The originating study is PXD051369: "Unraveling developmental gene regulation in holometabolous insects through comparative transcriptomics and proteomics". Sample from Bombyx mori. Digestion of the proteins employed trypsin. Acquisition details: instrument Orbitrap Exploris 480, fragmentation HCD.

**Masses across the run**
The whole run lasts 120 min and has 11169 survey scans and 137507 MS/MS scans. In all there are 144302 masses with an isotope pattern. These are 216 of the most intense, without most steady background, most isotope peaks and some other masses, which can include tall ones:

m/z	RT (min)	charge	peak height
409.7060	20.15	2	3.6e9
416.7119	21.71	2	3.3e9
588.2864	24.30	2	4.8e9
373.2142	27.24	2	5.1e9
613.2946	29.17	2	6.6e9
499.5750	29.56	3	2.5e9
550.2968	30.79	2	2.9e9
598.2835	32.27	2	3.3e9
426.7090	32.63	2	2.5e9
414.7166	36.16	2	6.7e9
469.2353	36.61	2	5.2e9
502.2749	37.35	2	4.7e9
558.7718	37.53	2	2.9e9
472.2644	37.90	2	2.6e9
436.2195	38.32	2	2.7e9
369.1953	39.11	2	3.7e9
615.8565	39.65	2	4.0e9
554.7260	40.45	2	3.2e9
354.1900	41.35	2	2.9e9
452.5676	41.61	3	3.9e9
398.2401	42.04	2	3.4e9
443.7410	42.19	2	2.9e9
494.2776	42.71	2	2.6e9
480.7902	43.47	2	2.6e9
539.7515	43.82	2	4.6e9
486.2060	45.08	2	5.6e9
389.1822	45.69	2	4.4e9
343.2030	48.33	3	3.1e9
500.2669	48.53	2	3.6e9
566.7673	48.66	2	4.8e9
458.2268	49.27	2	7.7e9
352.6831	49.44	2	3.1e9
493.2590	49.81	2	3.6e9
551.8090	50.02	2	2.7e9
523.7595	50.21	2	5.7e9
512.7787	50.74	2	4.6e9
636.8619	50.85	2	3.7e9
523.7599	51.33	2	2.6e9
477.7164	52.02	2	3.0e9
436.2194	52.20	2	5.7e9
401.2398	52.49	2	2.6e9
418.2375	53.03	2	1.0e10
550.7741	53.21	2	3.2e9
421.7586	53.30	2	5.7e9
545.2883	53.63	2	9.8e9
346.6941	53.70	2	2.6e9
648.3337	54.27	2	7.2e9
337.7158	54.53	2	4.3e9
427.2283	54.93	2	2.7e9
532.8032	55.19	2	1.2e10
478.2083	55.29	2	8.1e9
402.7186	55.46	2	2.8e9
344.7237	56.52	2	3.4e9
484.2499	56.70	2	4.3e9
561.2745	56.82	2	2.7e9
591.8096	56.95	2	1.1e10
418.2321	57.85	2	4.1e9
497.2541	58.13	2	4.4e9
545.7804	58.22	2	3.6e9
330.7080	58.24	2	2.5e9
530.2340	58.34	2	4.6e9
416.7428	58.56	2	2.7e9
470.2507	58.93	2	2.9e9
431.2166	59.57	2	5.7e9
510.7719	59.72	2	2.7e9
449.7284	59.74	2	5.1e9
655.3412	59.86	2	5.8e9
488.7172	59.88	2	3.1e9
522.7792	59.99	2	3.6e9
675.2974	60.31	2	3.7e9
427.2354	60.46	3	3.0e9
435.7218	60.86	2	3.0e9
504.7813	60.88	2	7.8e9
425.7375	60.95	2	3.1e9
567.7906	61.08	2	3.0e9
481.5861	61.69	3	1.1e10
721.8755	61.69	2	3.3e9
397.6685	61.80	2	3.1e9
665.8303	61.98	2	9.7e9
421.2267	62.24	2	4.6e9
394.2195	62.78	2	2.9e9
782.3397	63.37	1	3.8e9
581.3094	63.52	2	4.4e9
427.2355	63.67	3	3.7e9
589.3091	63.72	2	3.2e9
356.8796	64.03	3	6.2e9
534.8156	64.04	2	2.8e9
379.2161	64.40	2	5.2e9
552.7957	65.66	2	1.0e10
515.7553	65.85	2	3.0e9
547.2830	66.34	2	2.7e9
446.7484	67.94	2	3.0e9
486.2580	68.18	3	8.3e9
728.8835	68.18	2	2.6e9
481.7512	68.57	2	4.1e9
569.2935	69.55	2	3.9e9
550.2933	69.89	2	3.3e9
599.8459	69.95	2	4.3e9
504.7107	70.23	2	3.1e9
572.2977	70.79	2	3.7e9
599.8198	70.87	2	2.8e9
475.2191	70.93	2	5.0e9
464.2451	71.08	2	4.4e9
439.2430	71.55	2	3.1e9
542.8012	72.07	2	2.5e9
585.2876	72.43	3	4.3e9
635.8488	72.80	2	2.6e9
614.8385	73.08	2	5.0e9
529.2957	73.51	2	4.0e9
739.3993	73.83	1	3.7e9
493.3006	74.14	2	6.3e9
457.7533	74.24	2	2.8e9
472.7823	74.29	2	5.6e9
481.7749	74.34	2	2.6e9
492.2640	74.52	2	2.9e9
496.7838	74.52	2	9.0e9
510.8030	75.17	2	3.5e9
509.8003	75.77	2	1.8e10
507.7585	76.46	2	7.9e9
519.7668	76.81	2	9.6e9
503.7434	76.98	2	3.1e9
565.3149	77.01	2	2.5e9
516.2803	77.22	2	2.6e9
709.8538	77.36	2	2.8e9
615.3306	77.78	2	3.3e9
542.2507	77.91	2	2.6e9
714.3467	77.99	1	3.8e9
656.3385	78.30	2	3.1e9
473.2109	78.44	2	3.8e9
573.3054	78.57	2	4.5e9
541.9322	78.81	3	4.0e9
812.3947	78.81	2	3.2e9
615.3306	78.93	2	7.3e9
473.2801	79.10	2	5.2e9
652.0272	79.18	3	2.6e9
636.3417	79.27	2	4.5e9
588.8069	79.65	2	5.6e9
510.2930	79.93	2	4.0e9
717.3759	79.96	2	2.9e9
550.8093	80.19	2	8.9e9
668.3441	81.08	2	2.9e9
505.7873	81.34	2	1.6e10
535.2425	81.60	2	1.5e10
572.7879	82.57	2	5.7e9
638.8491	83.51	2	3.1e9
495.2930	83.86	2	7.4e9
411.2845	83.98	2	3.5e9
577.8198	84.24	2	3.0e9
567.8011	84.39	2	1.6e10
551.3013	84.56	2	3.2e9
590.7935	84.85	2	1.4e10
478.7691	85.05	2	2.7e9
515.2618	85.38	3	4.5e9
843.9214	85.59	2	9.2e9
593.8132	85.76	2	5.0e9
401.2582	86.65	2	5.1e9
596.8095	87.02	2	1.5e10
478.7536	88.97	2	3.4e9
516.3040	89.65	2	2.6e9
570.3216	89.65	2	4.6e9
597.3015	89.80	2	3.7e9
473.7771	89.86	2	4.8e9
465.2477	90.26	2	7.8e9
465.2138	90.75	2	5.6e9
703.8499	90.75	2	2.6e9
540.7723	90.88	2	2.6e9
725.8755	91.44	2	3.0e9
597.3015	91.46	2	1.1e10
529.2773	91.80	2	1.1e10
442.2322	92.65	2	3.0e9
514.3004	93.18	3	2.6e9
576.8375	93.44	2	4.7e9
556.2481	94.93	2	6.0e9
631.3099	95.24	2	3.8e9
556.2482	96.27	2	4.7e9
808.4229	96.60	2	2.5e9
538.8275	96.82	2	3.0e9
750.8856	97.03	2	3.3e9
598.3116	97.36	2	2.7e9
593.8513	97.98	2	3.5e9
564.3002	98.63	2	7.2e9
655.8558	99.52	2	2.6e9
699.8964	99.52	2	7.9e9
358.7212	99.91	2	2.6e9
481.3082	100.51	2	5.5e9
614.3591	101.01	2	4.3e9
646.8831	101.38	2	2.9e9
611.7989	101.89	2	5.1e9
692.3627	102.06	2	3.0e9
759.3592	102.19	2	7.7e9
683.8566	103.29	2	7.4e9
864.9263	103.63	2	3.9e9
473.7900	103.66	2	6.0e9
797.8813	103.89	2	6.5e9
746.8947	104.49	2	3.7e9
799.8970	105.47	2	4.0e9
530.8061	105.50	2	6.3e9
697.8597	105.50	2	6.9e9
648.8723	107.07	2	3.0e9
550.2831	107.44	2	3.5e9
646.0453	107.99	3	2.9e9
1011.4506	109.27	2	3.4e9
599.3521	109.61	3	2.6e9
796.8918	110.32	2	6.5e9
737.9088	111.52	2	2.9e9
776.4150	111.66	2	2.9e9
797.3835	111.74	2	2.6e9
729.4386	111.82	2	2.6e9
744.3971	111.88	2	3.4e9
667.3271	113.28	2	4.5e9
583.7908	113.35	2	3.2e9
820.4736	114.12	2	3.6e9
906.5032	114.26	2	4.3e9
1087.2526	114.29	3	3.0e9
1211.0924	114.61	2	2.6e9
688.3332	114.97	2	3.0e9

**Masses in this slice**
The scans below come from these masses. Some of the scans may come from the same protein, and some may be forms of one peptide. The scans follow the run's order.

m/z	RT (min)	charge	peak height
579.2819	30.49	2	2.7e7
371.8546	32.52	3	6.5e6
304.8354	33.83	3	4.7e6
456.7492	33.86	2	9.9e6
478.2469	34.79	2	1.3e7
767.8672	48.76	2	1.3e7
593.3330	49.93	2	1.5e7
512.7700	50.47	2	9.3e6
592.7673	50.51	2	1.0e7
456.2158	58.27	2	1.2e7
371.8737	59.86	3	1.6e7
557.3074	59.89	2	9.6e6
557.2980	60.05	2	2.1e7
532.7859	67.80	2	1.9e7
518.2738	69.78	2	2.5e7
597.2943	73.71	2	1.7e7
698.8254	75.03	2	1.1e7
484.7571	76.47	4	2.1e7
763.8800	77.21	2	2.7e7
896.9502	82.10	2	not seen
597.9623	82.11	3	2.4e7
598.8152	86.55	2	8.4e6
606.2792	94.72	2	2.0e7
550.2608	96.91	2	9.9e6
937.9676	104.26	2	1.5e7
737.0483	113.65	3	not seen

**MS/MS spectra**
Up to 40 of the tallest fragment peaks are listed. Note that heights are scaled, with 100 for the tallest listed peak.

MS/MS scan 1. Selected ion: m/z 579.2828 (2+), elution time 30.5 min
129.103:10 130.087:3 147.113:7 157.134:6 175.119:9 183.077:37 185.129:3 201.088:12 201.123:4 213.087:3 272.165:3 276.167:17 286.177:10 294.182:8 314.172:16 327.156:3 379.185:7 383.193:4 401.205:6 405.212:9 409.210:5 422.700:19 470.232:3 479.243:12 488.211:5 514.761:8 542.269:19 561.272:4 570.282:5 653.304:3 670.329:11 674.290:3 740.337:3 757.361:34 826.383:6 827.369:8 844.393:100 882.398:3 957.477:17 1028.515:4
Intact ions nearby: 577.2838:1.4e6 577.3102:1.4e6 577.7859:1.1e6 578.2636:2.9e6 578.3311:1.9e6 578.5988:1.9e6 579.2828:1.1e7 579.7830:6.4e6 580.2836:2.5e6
Fragment annotation: y1 +R 175.119; y2 +T 276.167; y3 +E 405.212; y4 +H 542.269; y5 +Q 670.329; y6 +S 757.361; y6++ 379.185; y7 +S 844.393; y7++ 422.700; y8 +L 957.477; y8++ 479.243; y9 +A 1028.515; y9++ 514.761; b2 +[+42.0106]-SA 201.088; b3 +L 314.172; b4 +S 401.205; b8 882.398; y5-NH3 653.304; y5-NH3++ 327.156; y6-NH3 740.337; y7-H2O 826.383; y7-NH3 827.369; b2-H2O 183.077; b4-H2O 383.193; a3 286.177; precursor-H2O++ 570.282; internal AL-CO 157.134; internal AL 185.129; internal LS 201.123
Rank 1: [+42.0106]-SALSSQHETR
Reliability: 0.99

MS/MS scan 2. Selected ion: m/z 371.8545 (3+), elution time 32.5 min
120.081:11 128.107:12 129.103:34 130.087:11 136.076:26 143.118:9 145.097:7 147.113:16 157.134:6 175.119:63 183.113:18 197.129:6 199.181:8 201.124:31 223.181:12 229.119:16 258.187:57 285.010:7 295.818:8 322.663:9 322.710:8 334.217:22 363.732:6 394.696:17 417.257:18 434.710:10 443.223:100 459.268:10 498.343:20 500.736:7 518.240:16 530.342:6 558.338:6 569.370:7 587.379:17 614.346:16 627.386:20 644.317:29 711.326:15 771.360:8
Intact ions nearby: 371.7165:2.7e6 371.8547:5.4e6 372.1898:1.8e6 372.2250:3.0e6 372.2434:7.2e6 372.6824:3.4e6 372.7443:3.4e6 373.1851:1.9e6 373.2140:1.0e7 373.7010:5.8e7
Fragment annotation: y1 +R 175.119; y4 +PMD 518.240; y6++ +NR 394.696; y7++ +P 443.223; y7+++ 295.818; y8++ +D 500.736; b2 +LD 229.119; y6-NH3 771.360; y7-NH3++ 434.710; a2 201.124; internal PNRPMD 711.326
Rank 1: LDPNRPMDR
Reliability: 0.99

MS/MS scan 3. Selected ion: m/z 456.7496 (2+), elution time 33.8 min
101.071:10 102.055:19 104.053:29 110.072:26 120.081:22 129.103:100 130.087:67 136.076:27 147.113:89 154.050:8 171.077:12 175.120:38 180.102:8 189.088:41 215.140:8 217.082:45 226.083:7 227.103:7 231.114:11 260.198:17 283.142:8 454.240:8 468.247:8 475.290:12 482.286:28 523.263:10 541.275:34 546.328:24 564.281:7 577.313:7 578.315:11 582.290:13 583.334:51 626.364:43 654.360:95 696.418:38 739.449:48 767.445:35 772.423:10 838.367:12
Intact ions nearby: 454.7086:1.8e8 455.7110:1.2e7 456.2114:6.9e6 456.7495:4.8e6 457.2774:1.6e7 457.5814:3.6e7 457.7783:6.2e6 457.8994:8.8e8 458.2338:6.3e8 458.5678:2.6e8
Fragment annotation: y1 +R 175.120; y4 +GLH 482.286; y5 +T 583.334; y6 +L 696.418; b2 +SE 217.082; a2 189.088; E immonium 102.055; H immonium 110.072
Rank 1: SELTGLHR
Reliability: 0.98

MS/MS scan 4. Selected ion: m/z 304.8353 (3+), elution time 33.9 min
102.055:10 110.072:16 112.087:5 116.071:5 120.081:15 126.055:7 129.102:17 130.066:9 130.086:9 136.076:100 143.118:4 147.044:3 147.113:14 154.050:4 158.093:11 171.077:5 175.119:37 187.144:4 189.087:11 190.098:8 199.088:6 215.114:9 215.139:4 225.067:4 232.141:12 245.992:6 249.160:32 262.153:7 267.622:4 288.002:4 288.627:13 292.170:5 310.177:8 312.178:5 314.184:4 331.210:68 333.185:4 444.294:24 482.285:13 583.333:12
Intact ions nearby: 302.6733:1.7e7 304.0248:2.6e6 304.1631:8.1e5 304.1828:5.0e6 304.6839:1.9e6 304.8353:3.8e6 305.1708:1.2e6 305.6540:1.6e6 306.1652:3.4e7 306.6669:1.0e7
The same neutral mass as scan 3, at another charge and at about the same time. The peaks in common include that scan's y1, y4 and y5.
Fragment annotation: y1 +R 175.119; y2 +H 312.178; y4 +GL 482.285; y5 +T 583.333; y5++ 292.170; y1-NH3 158.093; a2 189.087; E immonium 102.055; H immonium 110.072; R-NH3 immonium 112.087
Rank 1: SELTGLHR
Reliability: 0.98

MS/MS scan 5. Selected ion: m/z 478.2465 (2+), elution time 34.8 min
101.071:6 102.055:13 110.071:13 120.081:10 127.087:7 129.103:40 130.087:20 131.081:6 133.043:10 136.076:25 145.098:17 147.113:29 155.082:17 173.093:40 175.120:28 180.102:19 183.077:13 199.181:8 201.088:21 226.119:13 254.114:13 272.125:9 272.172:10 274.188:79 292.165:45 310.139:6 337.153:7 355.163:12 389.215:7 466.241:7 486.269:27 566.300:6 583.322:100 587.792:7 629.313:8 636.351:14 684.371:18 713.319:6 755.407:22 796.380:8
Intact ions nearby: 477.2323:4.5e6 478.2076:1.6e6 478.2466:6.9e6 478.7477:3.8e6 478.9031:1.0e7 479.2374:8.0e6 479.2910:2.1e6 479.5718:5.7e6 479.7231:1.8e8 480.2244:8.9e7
Fragment annotation: y1 +R 175.120; y2 +V 274.188; y3 +D 389.215; y4 +P 486.269; y5 +P 583.322; y5++ 292.165; y6 +T 684.371; y7 +A 755.407; b2 +EA 201.088; b3 +A 272.125; y5-NH3 566.300; b2-H2O 183.077; b3-H2O 254.114; b4-H2O 355.163; a1 102.055; a2 173.093; internal PPD 310.139
Rank 1: EAATPPDVR
Reliability: 0.99

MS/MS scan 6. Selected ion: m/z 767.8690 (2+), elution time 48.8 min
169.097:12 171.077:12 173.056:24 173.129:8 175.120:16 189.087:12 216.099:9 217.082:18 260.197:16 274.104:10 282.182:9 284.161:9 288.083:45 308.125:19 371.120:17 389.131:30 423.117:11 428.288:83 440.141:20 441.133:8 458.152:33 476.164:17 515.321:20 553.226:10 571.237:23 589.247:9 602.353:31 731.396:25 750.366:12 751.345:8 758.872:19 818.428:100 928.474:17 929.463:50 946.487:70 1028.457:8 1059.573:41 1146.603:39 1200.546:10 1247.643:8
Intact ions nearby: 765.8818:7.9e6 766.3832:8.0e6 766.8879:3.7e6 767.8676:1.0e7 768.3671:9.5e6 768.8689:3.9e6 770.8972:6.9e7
Fragment annotation: y2 +IK 260.197; y4 +PA 428.288; y5 +S 515.321; y6 +S 602.353; y7 +E 731.396; y8 +S 818.428; y9 +Q 946.487; y10 +L 1059.573; y11 +S 1146.603; y12 +T 1247.643; b2 +DG 173.056; b3 +D 288.083; b4 +T 389.131; b5 +S 476.164; b6 +L 589.247; y9-H2O 928.474; y9-NH3 929.463; b4-H2O 371.120; b5-H2O 458.152; b6-H2O 571.237; internal PA 169.097; internal TS-H2O 171.077; internal TS 189.087; internal QS 216.099; internal DT 217.082; internal GDT 274.104; internal PAI 282.182
Rank 1: DGDTSLQSESSPAIK
Reliability: 0.99

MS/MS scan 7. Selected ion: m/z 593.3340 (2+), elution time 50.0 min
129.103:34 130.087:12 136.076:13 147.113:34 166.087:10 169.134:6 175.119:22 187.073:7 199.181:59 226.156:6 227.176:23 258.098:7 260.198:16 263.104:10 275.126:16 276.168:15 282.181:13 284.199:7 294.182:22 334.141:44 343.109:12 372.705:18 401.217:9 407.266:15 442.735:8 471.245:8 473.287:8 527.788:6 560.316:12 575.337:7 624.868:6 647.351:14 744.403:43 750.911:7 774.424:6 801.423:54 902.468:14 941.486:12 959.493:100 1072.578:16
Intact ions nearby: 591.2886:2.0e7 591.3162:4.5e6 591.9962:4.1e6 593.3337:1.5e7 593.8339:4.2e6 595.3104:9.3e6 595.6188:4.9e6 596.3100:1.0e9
Fragment annotation: y1 +R 175.119; y4 +GQL 473.287; y5 +S 560.316; y6 +S 647.351; y7 +P 744.403; y7++ 372.705; y8 +G 801.423; y8++ 401.217; y9 +T 902.468; y10 +G 959.493; y11 +L 1072.578; b2 +IL 227.176; b3 +G 284.199; y9-H2O++ 442.735; y10-H2O 941.486; y10-H2O++ 471.245; y11-H2O++ 527.788; a2 199.181
Rank 1: ILGTGPSSGQLR
Reliability: 0.99

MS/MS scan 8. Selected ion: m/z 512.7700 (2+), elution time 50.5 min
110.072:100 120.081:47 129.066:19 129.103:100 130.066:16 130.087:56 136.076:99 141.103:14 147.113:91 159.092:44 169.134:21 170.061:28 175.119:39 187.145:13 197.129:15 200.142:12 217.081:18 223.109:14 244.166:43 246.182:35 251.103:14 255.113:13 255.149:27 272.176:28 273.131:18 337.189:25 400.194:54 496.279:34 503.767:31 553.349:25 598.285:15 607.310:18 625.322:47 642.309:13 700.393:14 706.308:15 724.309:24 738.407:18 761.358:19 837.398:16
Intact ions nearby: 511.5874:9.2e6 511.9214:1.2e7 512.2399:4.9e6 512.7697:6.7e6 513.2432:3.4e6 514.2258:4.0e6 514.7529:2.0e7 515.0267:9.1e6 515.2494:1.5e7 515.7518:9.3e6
Fragment annotation: y1 +K 147.113; y2 +V 246.182; y4 +SY 496.279; y5 +E 625.322; y6 +L 738.407; y1-H2O 129.103; y1-NH3 130.087; y5-H2O 607.310; b6-H2O 598.285; precursor-H2O++ 503.767; Y immonium 136.076
Rank 1: QGTLESYVK
Reliability: 0.99

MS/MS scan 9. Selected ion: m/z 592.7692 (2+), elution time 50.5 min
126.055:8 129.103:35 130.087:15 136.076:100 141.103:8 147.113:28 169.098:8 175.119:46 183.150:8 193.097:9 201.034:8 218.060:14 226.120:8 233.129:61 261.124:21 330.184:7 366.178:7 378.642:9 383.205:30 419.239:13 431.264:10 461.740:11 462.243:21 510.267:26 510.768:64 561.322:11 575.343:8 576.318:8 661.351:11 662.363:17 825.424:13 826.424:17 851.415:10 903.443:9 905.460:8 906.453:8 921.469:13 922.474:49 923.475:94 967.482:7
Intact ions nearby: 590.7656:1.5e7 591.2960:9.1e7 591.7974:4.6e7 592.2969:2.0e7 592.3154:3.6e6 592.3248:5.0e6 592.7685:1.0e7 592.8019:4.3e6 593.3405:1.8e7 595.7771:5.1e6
Fragment annotation: y1 +K 147.113; y5 561.322; y8 +NYE 967.482; b2 +GC[+57.0215] 218.060; y1-H2O 129.103; y1-NH3 130.087; Y immonium 136.076
Rank 1: GC[+57.0215]NYEDIVSK
Reliability: 0.90

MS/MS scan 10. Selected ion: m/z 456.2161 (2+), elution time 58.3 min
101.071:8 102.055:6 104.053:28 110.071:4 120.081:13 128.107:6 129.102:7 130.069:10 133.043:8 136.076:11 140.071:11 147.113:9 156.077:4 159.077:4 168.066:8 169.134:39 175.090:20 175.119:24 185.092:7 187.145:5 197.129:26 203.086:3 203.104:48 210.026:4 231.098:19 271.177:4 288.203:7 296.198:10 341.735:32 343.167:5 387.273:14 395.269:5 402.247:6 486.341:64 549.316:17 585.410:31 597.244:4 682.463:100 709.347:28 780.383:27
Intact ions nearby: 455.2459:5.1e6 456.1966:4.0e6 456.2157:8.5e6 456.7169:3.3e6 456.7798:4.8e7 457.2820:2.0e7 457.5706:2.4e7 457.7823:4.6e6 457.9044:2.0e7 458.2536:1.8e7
Fragment annotation: y1 +R 175.119; y2 +I 288.203; y3 +N 402.247; y4 +F 549.316; y5 +C[+57.0215] 709.347; y6 +A 780.383; b2 +MA 203.086; y2-NH3 271.177; a2 175.090; M immonium 104.053; F immonium 120.081; C(cam) immonium 133.043
Rank 1: MAC[+57.0215]FNIR
Reliability: 0.99

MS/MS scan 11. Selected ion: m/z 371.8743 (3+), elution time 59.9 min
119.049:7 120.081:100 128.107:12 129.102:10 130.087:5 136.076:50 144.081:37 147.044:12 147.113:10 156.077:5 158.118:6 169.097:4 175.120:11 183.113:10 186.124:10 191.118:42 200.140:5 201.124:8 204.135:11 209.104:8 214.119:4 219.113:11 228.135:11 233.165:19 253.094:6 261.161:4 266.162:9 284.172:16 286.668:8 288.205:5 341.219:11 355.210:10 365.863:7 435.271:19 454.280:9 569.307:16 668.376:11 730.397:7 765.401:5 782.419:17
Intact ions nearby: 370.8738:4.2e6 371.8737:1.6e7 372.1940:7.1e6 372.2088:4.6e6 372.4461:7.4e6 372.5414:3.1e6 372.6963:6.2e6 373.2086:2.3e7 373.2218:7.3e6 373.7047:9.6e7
Fragment annotation: y1 +K 147.113; y2 +H 284.172; y3 +A 355.210; y4 +V 454.280; y5 +D 569.307; y6 +V 668.376; y7 +N 782.419; b2 +AF 219.113; y1-H2O 129.102; y1-NH3 130.087; y2-H2O 266.162; a2 191.118; internal NV-CO 186.124; internal IN-CO 200.140; internal AH 209.104; internal NV 214.119; internal IN 228.135; internal FI-CO 233.165; internal FI 261.161; F immonium 120.081
Rank 1: AFINVDVAHK
Reliability: 0.99

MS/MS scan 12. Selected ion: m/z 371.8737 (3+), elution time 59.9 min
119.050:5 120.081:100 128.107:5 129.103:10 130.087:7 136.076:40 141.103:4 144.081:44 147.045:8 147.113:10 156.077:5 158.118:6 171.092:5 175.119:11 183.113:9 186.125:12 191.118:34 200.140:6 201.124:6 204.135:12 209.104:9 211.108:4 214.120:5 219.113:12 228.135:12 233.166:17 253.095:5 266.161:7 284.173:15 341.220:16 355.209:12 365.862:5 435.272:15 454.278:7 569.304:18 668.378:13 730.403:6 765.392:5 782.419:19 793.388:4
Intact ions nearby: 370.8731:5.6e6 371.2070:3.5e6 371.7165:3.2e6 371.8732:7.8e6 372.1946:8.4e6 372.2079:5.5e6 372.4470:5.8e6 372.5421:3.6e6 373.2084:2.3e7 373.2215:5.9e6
Same precursor as scan 11 and at about the same time. Shared peaks include scan 11's b2, y1, y2, y3, y4, y5, y6 and y7.
Fragment annotation: y1 +K 147.113; y2 +H 284.173; y3 +A 355.209; y4 +V 454.278; y5 +D 569.304; y6 +V 668.378; y7 +N 782.419; b2 +AF 219.113; y1-H2O 129.103; y1-NH3 130.087; y2-H2O 266.161; y7-NH3 765.392; a2 191.118; internal NV-CO 186.125; internal IN-CO 200.140; internal AH 209.104; internal NV 214.120; internal IN 228.135; F immonium 120.081
Rank 1: AFINVDVAHK
Reliability: 0.99

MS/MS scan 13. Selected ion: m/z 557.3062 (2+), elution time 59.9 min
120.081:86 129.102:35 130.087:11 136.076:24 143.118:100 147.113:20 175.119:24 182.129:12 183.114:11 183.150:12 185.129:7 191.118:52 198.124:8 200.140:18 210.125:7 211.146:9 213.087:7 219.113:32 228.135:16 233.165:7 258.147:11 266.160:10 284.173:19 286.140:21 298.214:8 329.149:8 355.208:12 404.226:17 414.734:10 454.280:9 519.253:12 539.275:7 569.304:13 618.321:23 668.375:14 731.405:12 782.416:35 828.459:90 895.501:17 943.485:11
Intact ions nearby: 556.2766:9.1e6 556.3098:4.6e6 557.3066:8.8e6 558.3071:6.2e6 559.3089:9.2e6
The same neutral mass as scan 12, in a different charge state and at about the same time. Shared peaks include that scan's b2, y1, y2, y3, y4, y5, y6 and y7.
Fragment annotation: y1 +K 147.113; y2 +H 284.173; y3 +A 355.208; y4 +V 454.280; y5 +D 569.304; y6 +V 668.375; y7 +N 782.416; y8 +I 895.501; b2 +AF 219.113; y1-H2O 129.102; y1-NH3 130.087; y2-H2O 266.160; a2 191.118; internal DVA 286.140; F immonium 120.081
Rank 1: AFINVDVAHK
Reliability: 0.99

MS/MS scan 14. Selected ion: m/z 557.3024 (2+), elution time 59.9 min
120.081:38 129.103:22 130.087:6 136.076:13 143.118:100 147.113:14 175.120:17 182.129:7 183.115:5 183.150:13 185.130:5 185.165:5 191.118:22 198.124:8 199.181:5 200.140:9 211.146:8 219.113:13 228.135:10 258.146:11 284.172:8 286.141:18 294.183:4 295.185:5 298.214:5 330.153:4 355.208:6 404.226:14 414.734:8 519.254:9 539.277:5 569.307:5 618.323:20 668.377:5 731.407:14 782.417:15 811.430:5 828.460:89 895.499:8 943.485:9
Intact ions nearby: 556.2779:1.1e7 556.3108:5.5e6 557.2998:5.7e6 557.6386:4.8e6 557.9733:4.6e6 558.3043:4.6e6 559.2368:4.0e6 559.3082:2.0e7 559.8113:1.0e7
The same precursor as scan 13 and at about the same time. Recurring here: that scan's b2, y1, y2, y3, y5, y6, y7 and y8.
Fragment annotation: y1 +K 147.113; y2 +H 284.172; y3 +A 355.208; y5 +DV 569.307; y6 +V 668.377; y7 +N 782.417; y8 +I 895.499; b2 +AF 219.113; y1-H2O 129.103; y1-NH3 130.087; a2 191.118; internal DVA 286.141; F immonium 120.081
Rank 1: AFINVDVAHK
Reliability: 0.90

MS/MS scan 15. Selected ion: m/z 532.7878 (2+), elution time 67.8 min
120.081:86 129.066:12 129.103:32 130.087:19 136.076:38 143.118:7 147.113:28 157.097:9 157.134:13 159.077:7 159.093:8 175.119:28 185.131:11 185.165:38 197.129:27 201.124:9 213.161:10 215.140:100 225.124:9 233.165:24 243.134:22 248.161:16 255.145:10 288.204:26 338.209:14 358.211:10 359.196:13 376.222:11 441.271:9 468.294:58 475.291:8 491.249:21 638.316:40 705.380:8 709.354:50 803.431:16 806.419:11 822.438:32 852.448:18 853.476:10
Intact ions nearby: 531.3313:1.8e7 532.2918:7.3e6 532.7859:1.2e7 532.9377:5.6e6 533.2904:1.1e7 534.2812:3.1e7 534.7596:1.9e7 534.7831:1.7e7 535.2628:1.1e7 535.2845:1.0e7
Fragment annotation: y1 +K 147.113; y2 +T 248.161; y3 +Q 376.222; y4 +D 491.249; y5 +F 638.316; y6 +A 709.354; y7 +L 822.438; b2 +EI 243.134; y1-H2O 129.103; y1-NH3 130.087; y3-H2O 358.211; y3-NH3 359.196; b2-H2O 225.124; b3-H2O 338.209; a2 215.140; internal LA-CO 157.134; internal LA 185.131; F immonium 120.081
Rank 1: EILAFDQTK
Reliability: 0.99

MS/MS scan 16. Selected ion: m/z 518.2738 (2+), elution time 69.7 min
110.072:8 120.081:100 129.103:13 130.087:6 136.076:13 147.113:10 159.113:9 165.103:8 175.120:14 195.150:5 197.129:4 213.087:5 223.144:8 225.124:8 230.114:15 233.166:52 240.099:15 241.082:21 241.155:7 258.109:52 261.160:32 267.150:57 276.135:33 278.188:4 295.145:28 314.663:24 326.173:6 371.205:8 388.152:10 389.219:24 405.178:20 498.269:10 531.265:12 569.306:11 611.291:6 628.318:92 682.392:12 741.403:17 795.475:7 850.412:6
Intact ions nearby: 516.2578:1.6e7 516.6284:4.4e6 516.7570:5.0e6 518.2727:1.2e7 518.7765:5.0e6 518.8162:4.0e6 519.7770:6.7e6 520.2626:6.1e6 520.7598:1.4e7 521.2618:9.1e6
Fragment annotation: y1 +R 175.120; y5 531.265; y6 +P 628.318; y6++ 314.663; y7 +L 741.403; y7++ 371.205; b2 +FF 295.145; y6-NH3 611.291; a2 267.150; internal FL-CO 233.166; internal FL 261.160; F immonium 120.081
Rank 1: FFLPGNNAR
Reliability: 0.98

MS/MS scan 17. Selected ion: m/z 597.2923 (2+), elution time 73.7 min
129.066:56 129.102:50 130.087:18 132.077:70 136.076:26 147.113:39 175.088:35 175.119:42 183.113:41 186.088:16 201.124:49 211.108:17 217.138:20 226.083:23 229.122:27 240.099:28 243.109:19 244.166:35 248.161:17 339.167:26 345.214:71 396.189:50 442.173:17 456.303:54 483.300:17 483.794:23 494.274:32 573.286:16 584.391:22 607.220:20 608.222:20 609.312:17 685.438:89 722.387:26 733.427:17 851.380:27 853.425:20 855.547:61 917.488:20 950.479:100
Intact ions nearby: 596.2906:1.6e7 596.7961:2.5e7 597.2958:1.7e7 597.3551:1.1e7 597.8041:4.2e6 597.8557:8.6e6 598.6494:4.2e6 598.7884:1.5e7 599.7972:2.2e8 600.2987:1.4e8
Fragment annotation: y1 +R 175.119; y4 +AFT 494.274; y6 +ID 722.387; y7 +M 853.425; y8 +P 950.479; b2 +NQ 243.109; b2-NH3 226.083
Rank 1: NQPMIDAFTR at M+1
Reliability: 0.99

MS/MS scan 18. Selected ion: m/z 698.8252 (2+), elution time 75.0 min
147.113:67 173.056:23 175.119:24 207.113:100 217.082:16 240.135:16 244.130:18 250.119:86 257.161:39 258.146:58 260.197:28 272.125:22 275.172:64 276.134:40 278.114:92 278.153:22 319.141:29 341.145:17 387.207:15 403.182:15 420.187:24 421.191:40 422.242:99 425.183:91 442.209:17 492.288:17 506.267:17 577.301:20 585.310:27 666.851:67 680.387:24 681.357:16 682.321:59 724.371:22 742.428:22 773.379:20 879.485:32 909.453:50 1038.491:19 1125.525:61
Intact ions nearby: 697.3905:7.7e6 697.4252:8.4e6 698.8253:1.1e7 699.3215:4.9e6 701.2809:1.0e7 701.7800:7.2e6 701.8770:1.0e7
Fragment annotation: y1 +K 147.113; y2 +M 278.153; y4 +EV 506.267; y5 +A 577.301; y6 +F 724.371; y8 +GQ 909.453; y9 +E 1038.491; y10 +S 1125.525; b2 +DG 173.056; b3 +V 272.125; b4-H2O 341.145; a3 244.130
Rank 1: DGVSEGQFAEVMK
Reliability: 0.99

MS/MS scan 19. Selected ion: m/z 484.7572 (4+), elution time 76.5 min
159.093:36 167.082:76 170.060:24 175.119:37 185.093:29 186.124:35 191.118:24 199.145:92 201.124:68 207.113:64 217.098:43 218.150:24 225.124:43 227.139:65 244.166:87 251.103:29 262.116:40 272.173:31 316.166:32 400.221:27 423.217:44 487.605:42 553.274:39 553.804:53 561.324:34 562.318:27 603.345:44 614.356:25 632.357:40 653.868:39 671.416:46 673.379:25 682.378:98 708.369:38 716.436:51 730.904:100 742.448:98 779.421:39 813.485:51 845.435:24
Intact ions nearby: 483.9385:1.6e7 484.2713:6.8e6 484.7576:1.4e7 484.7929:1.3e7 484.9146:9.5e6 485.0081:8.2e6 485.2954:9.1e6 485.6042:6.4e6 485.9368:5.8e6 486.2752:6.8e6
Fragment annotation: y1 +R 175.119; y2 +P 272.173; y9++ 553.804; y10++ +V 603.345; y11++ +T 653.868; y12++ +G 682.378; y13++ +P 730.904; y13+++ 487.605; b2 +FN 262.116
Rank 1: FNVDPGTVVDRDIVHPR
Reliability: 0.99

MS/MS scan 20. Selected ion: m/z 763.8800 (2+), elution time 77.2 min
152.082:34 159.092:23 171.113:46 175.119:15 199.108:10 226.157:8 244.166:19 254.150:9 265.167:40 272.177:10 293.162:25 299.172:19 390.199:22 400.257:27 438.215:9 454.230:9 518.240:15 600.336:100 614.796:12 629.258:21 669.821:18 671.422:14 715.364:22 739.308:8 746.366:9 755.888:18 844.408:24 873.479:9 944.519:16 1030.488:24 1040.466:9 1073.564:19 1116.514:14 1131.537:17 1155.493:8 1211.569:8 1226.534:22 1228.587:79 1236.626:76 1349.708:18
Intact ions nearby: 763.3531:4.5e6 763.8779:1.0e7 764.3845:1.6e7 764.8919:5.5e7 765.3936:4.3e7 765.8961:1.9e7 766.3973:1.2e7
Fragment annotation: y3 +NEK 390.199; y5 +PI 600.336; y6 +D 715.364; y7 +E 844.408; y8 +W 1030.488; y9 +T 1131.537; y10 +P 1228.587; y10++ 614.796; b2 +GI 171.113; b3 +Q 299.172; y10-NH3 1211.569; y11-H2O++ 669.821; internal PT 199.108; internal PINE 454.230; internal PTWED 629.258; W immonium 159.092
Rank 1: GIQPTWEDPINEK
Reliability: 0.99

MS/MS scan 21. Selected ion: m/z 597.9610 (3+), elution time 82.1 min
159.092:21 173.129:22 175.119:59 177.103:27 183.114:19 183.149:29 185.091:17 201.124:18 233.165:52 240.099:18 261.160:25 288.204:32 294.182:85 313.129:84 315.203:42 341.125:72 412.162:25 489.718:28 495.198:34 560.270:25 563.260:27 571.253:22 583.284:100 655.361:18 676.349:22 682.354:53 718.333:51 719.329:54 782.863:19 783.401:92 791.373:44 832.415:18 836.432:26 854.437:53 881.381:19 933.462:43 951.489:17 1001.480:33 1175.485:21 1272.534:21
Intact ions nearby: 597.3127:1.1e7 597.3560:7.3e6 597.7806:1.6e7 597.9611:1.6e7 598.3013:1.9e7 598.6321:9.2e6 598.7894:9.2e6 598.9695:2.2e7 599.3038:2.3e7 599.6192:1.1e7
Fragment annotation: y2 +FK 294.182; y8 1001.480; y13++ 791.373; y14+++ +P 560.270; y13-NH3++ 782.863; a2 183.149
Rank 1: LPSELNHGQDYMIFK
Reliability: 0.60
Close rivals: other, 0.40

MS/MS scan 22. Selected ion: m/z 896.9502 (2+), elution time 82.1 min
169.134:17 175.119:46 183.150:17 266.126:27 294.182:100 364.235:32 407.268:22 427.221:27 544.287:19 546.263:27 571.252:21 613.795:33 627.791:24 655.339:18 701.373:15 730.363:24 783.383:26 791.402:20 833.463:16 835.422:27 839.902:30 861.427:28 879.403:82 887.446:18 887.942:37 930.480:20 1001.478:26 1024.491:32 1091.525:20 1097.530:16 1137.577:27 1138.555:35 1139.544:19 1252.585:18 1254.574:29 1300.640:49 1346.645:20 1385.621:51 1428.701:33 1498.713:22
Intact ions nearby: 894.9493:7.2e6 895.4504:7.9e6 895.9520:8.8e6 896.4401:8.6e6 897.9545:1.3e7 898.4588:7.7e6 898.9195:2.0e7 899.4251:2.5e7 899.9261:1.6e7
Fragment annotation: y2 +FK 294.182; y3 +I 407.268; y5 +YM 701.373; y8 +GQD 1001.478; y9 +H 1138.555; y10 +N 1252.585; y14++ 839.902; b4 427.221; b7 +LNH 791.402; b10 +GQD 1091.525; b10++ 546.263; b11 +Y 1254.574; b11++ 627.791; b12 +M 1385.621; b13 +I 1498.713; a2 183.150; precursor-H2O++ 887.446; precursor-NH3++ 887.942
Rank 1: LPSELNHGQDYMIFK at M+1
Reliability: 0.90

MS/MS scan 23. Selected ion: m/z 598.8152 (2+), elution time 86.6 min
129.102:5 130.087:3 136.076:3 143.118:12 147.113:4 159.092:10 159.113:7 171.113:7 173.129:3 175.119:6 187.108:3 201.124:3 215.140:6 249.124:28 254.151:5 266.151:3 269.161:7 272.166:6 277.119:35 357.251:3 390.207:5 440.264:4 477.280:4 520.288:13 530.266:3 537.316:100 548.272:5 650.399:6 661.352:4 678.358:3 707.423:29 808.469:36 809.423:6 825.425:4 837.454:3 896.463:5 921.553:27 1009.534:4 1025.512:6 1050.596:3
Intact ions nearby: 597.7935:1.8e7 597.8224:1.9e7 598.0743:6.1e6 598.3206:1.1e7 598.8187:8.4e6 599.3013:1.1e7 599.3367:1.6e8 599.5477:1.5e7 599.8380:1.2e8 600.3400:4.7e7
Fragment annotation: y1 +R 175.119; y5 678.358; y6 +F 825.425; y7 +A 896.463; y8 +E 1025.512; b2 +AV 171.113; a2 143.118
Rank 1: AVEAFNEFIR at M+1
Reliability: 0.80
Close rivals: other, 0.20

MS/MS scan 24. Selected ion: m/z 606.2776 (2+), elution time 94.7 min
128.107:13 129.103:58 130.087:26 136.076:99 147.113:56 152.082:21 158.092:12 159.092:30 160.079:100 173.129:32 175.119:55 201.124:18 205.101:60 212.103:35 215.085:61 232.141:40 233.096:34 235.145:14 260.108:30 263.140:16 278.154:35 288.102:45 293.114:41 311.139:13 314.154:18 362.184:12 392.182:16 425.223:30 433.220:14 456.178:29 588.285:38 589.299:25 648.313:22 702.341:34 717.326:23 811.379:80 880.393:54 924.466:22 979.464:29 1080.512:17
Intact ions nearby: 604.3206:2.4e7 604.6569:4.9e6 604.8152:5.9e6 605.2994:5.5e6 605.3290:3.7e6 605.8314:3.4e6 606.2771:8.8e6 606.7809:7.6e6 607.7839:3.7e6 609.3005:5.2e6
Fragment annotation: y1 +K 147.113; y2 +M 278.154; y3 +F 425.223; y4 +Y 588.285; y5 +E 717.326; y6 +Y 880.393; y7 +V 979.464; y8 +T 1080.512; b2 +MT 233.096; y1-H2O 129.103; y1-NH3 130.087; b2-H2O 215.085; b3-H2O 314.154; a2 205.101; internal TV-CO 173.129; internal TV 201.124; internal VY-CO 235.145; internal VY 263.140; internal YE 293.114; internal YF 311.139; internal VYE 392.182; internal YEY 456.178; Y immonium 136.076
Rank 1: MTVYEYFMK
Reliability: 0.99

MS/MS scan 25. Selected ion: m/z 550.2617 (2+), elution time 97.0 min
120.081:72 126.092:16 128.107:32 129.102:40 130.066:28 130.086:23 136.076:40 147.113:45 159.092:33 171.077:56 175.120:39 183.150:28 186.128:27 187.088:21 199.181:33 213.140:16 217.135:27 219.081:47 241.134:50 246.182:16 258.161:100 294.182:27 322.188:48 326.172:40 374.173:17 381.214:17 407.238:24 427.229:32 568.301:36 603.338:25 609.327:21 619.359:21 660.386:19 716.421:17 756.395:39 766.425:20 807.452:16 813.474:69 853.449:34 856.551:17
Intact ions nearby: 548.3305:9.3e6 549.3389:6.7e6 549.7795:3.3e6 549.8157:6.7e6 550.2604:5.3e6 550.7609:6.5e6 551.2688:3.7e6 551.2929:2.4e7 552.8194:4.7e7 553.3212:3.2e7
Fragment annotation: y1 +K 147.113; y2 +F 294.182; y3 +S 381.214; y5 +EV 609.327; y6 +F 756.395; y7 +P 853.449; y7++ 427.229; y1-H2O 129.102; y1-NH3 130.086; a2 219.081; internal PFE 374.173; F immonium 120.081
Rank 1: DMPFEVSFK
Reliability: 0.99

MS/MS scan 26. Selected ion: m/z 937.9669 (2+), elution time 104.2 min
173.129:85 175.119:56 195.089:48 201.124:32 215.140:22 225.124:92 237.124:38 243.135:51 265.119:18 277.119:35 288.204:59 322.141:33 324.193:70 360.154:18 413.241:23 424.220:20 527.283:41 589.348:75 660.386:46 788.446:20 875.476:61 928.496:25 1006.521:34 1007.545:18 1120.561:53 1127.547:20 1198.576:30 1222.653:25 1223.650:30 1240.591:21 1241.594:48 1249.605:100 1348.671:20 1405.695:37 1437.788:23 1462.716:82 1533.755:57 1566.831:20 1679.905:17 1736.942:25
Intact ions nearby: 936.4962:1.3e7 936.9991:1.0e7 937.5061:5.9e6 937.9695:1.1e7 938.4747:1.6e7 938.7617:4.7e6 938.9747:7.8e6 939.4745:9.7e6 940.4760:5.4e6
Fragment annotation: y9 1127.547; y10 +A 1198.576; b2 +TY 265.119; b3 +G 322.141; y2-NH3 201.124; a2 237.124
Rank 1: TYGLEIANEFYQVEAK
Reliability: 0.90

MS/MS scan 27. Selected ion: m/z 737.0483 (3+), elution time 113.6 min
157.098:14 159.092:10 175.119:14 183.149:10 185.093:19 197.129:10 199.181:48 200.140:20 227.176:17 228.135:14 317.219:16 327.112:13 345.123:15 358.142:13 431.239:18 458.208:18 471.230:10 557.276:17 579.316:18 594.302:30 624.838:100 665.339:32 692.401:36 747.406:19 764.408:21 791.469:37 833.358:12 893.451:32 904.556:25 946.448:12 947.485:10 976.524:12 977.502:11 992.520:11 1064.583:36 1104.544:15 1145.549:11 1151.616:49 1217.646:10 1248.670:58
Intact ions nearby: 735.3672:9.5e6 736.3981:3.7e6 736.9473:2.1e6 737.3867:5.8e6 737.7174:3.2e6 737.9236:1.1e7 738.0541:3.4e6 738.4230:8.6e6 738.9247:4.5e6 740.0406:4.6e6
Fragment annotation: y1 +R 175.119; y4 +GQA 431.239; y5 +Y 594.302; y6 +A 665.339; y7 +V 764.408; y8 +E 893.451; y9 +V 992.520; b6 747.406; b9 +PME 1104.544; internal PME 358.142; internal LPME 471.230
Rank 1: DKNIYLPMELVEVAYGQAR
Reliability: 0.99
Looks chimeric with: LLPSC[+57.0215]LVLFDGLK, 2+, precursor 737.92. Ions: b2 227.176; y3 317.219; y5 579.316; y6 692.401; y7 791.469; y8 904.556; y9 1064.583; y10 1151.616; y11 1248.670

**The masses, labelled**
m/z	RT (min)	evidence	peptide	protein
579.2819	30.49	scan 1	[+42.0106]-SALSSQHETR	eIF-4F 25 kDa subunit (A1YVX2)
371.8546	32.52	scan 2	LDPNRPMDR	Uncharacterized protein (A0A8R2C7N2)
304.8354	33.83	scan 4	SELTGLHR	Uncharacterized protein (A0A8R2C7N2)
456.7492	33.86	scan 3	SELTGLHR	Uncharacterized protein (A0A8R2C7N2)
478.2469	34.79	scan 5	EAATPPDVR	Uncharacterized protein (A0A8R2C7N2)
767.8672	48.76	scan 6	DGDTSLQSESSPAIK	eIF-4F 25 kDa subunit (A1YVX2)
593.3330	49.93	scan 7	ILGTGPSSGQLR	Uncharacterized protein (A0A8R2C7N2)
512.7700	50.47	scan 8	QGTLESYVK	Uncharacterized protein (A0A8R2C7N2)
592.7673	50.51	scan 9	GC[+57.0215]NYEDIVSK	Uncharacterized protein (A0A8R2C7N2)
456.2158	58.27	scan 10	MAC[+57.0215]FNIR	Uncharacterized protein (A0A8R2C7N2)
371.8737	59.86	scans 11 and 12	AFINVDVAHK	Uncharacterized protein (A0A8R2C7N2)
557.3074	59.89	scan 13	AFINVDVAHK	Uncharacterized protein (A0A8R2C7N2)
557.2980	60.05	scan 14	AFINVDVAHK	Uncharacterized protein (A0A8R2C7N2)
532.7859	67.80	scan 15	EILAFDQTK	Uncharacterized protein (A0A8R2C7N2)
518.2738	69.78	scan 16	FFLPGNNAR	Uncharacterized protein (A0A8R2C7N2)
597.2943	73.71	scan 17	NQPMIDAFTR at M+1	Uncharacterized protein (A0A8R2C7N2)
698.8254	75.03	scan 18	DGVSEGQFAEVMK	Uncharacterized protein (A0A8R2C7N2)
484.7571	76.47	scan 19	FNVDPGTVVDRDIVHPR	Uncharacterized protein (A0A8R2C7N2)
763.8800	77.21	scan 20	GIQPTWEDPINEK	eIF-4F 25 kDa subunit (A1YVX2)
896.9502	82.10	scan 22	LPSELNHGQDYMIFK at M+1	eIF-4F 25 kDa subunit (A1YVX2)
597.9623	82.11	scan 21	LPSELNHGQDYMIFK (uncertain)	eIF-4F 25 kDa subunit (A1YVX2), if the peptide is right
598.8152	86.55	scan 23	AVEAFNEFIR at M+1 (uncertain)	Uncharacterized protein (A0A8R2C7N2), if the peptide is right
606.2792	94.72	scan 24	MTVYEYFMK	Uncharacterized protein (A0A8R2C7N2)
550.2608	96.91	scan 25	DMPFEVSFK	Uncharacterized protein (A0A8R2C7N2)
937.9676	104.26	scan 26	TYGLEIANEFYQVEAK	Uncharacterized protein (A0A8R2C7N2)
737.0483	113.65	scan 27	DKNIYLPMELVEVAYGQAR	Uncharacterized protein (A0A8R2C7N2)

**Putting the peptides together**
- Scans 1, 6, 20 and 22: 4 peptides of eIF-4F 25 kDa subunit (100037427, A1YVX2). These scans cover residues 2-26, 70-84 and 86-98 of its 191 residues. Scan 21 may belong here too.
- Scans 2, 3, 4, 5, 7, 8, 9, 10, 11, 12, 13, 14, 15, 16, 17, 18, 19, 24, 25, 26 and 27: 17 peptides of Uncharacterized protein (692544, A0A8R2C7N2). These scans cover residues 283-291, 320-328, 365-373, 408-417, 422-431, 435-443, 465-476, 504-512, 532-550, 565-573, 594-609, 656-665, 682-688, 861-881 and 908-933 of its 1038 residues. Scan 23 may belong here too.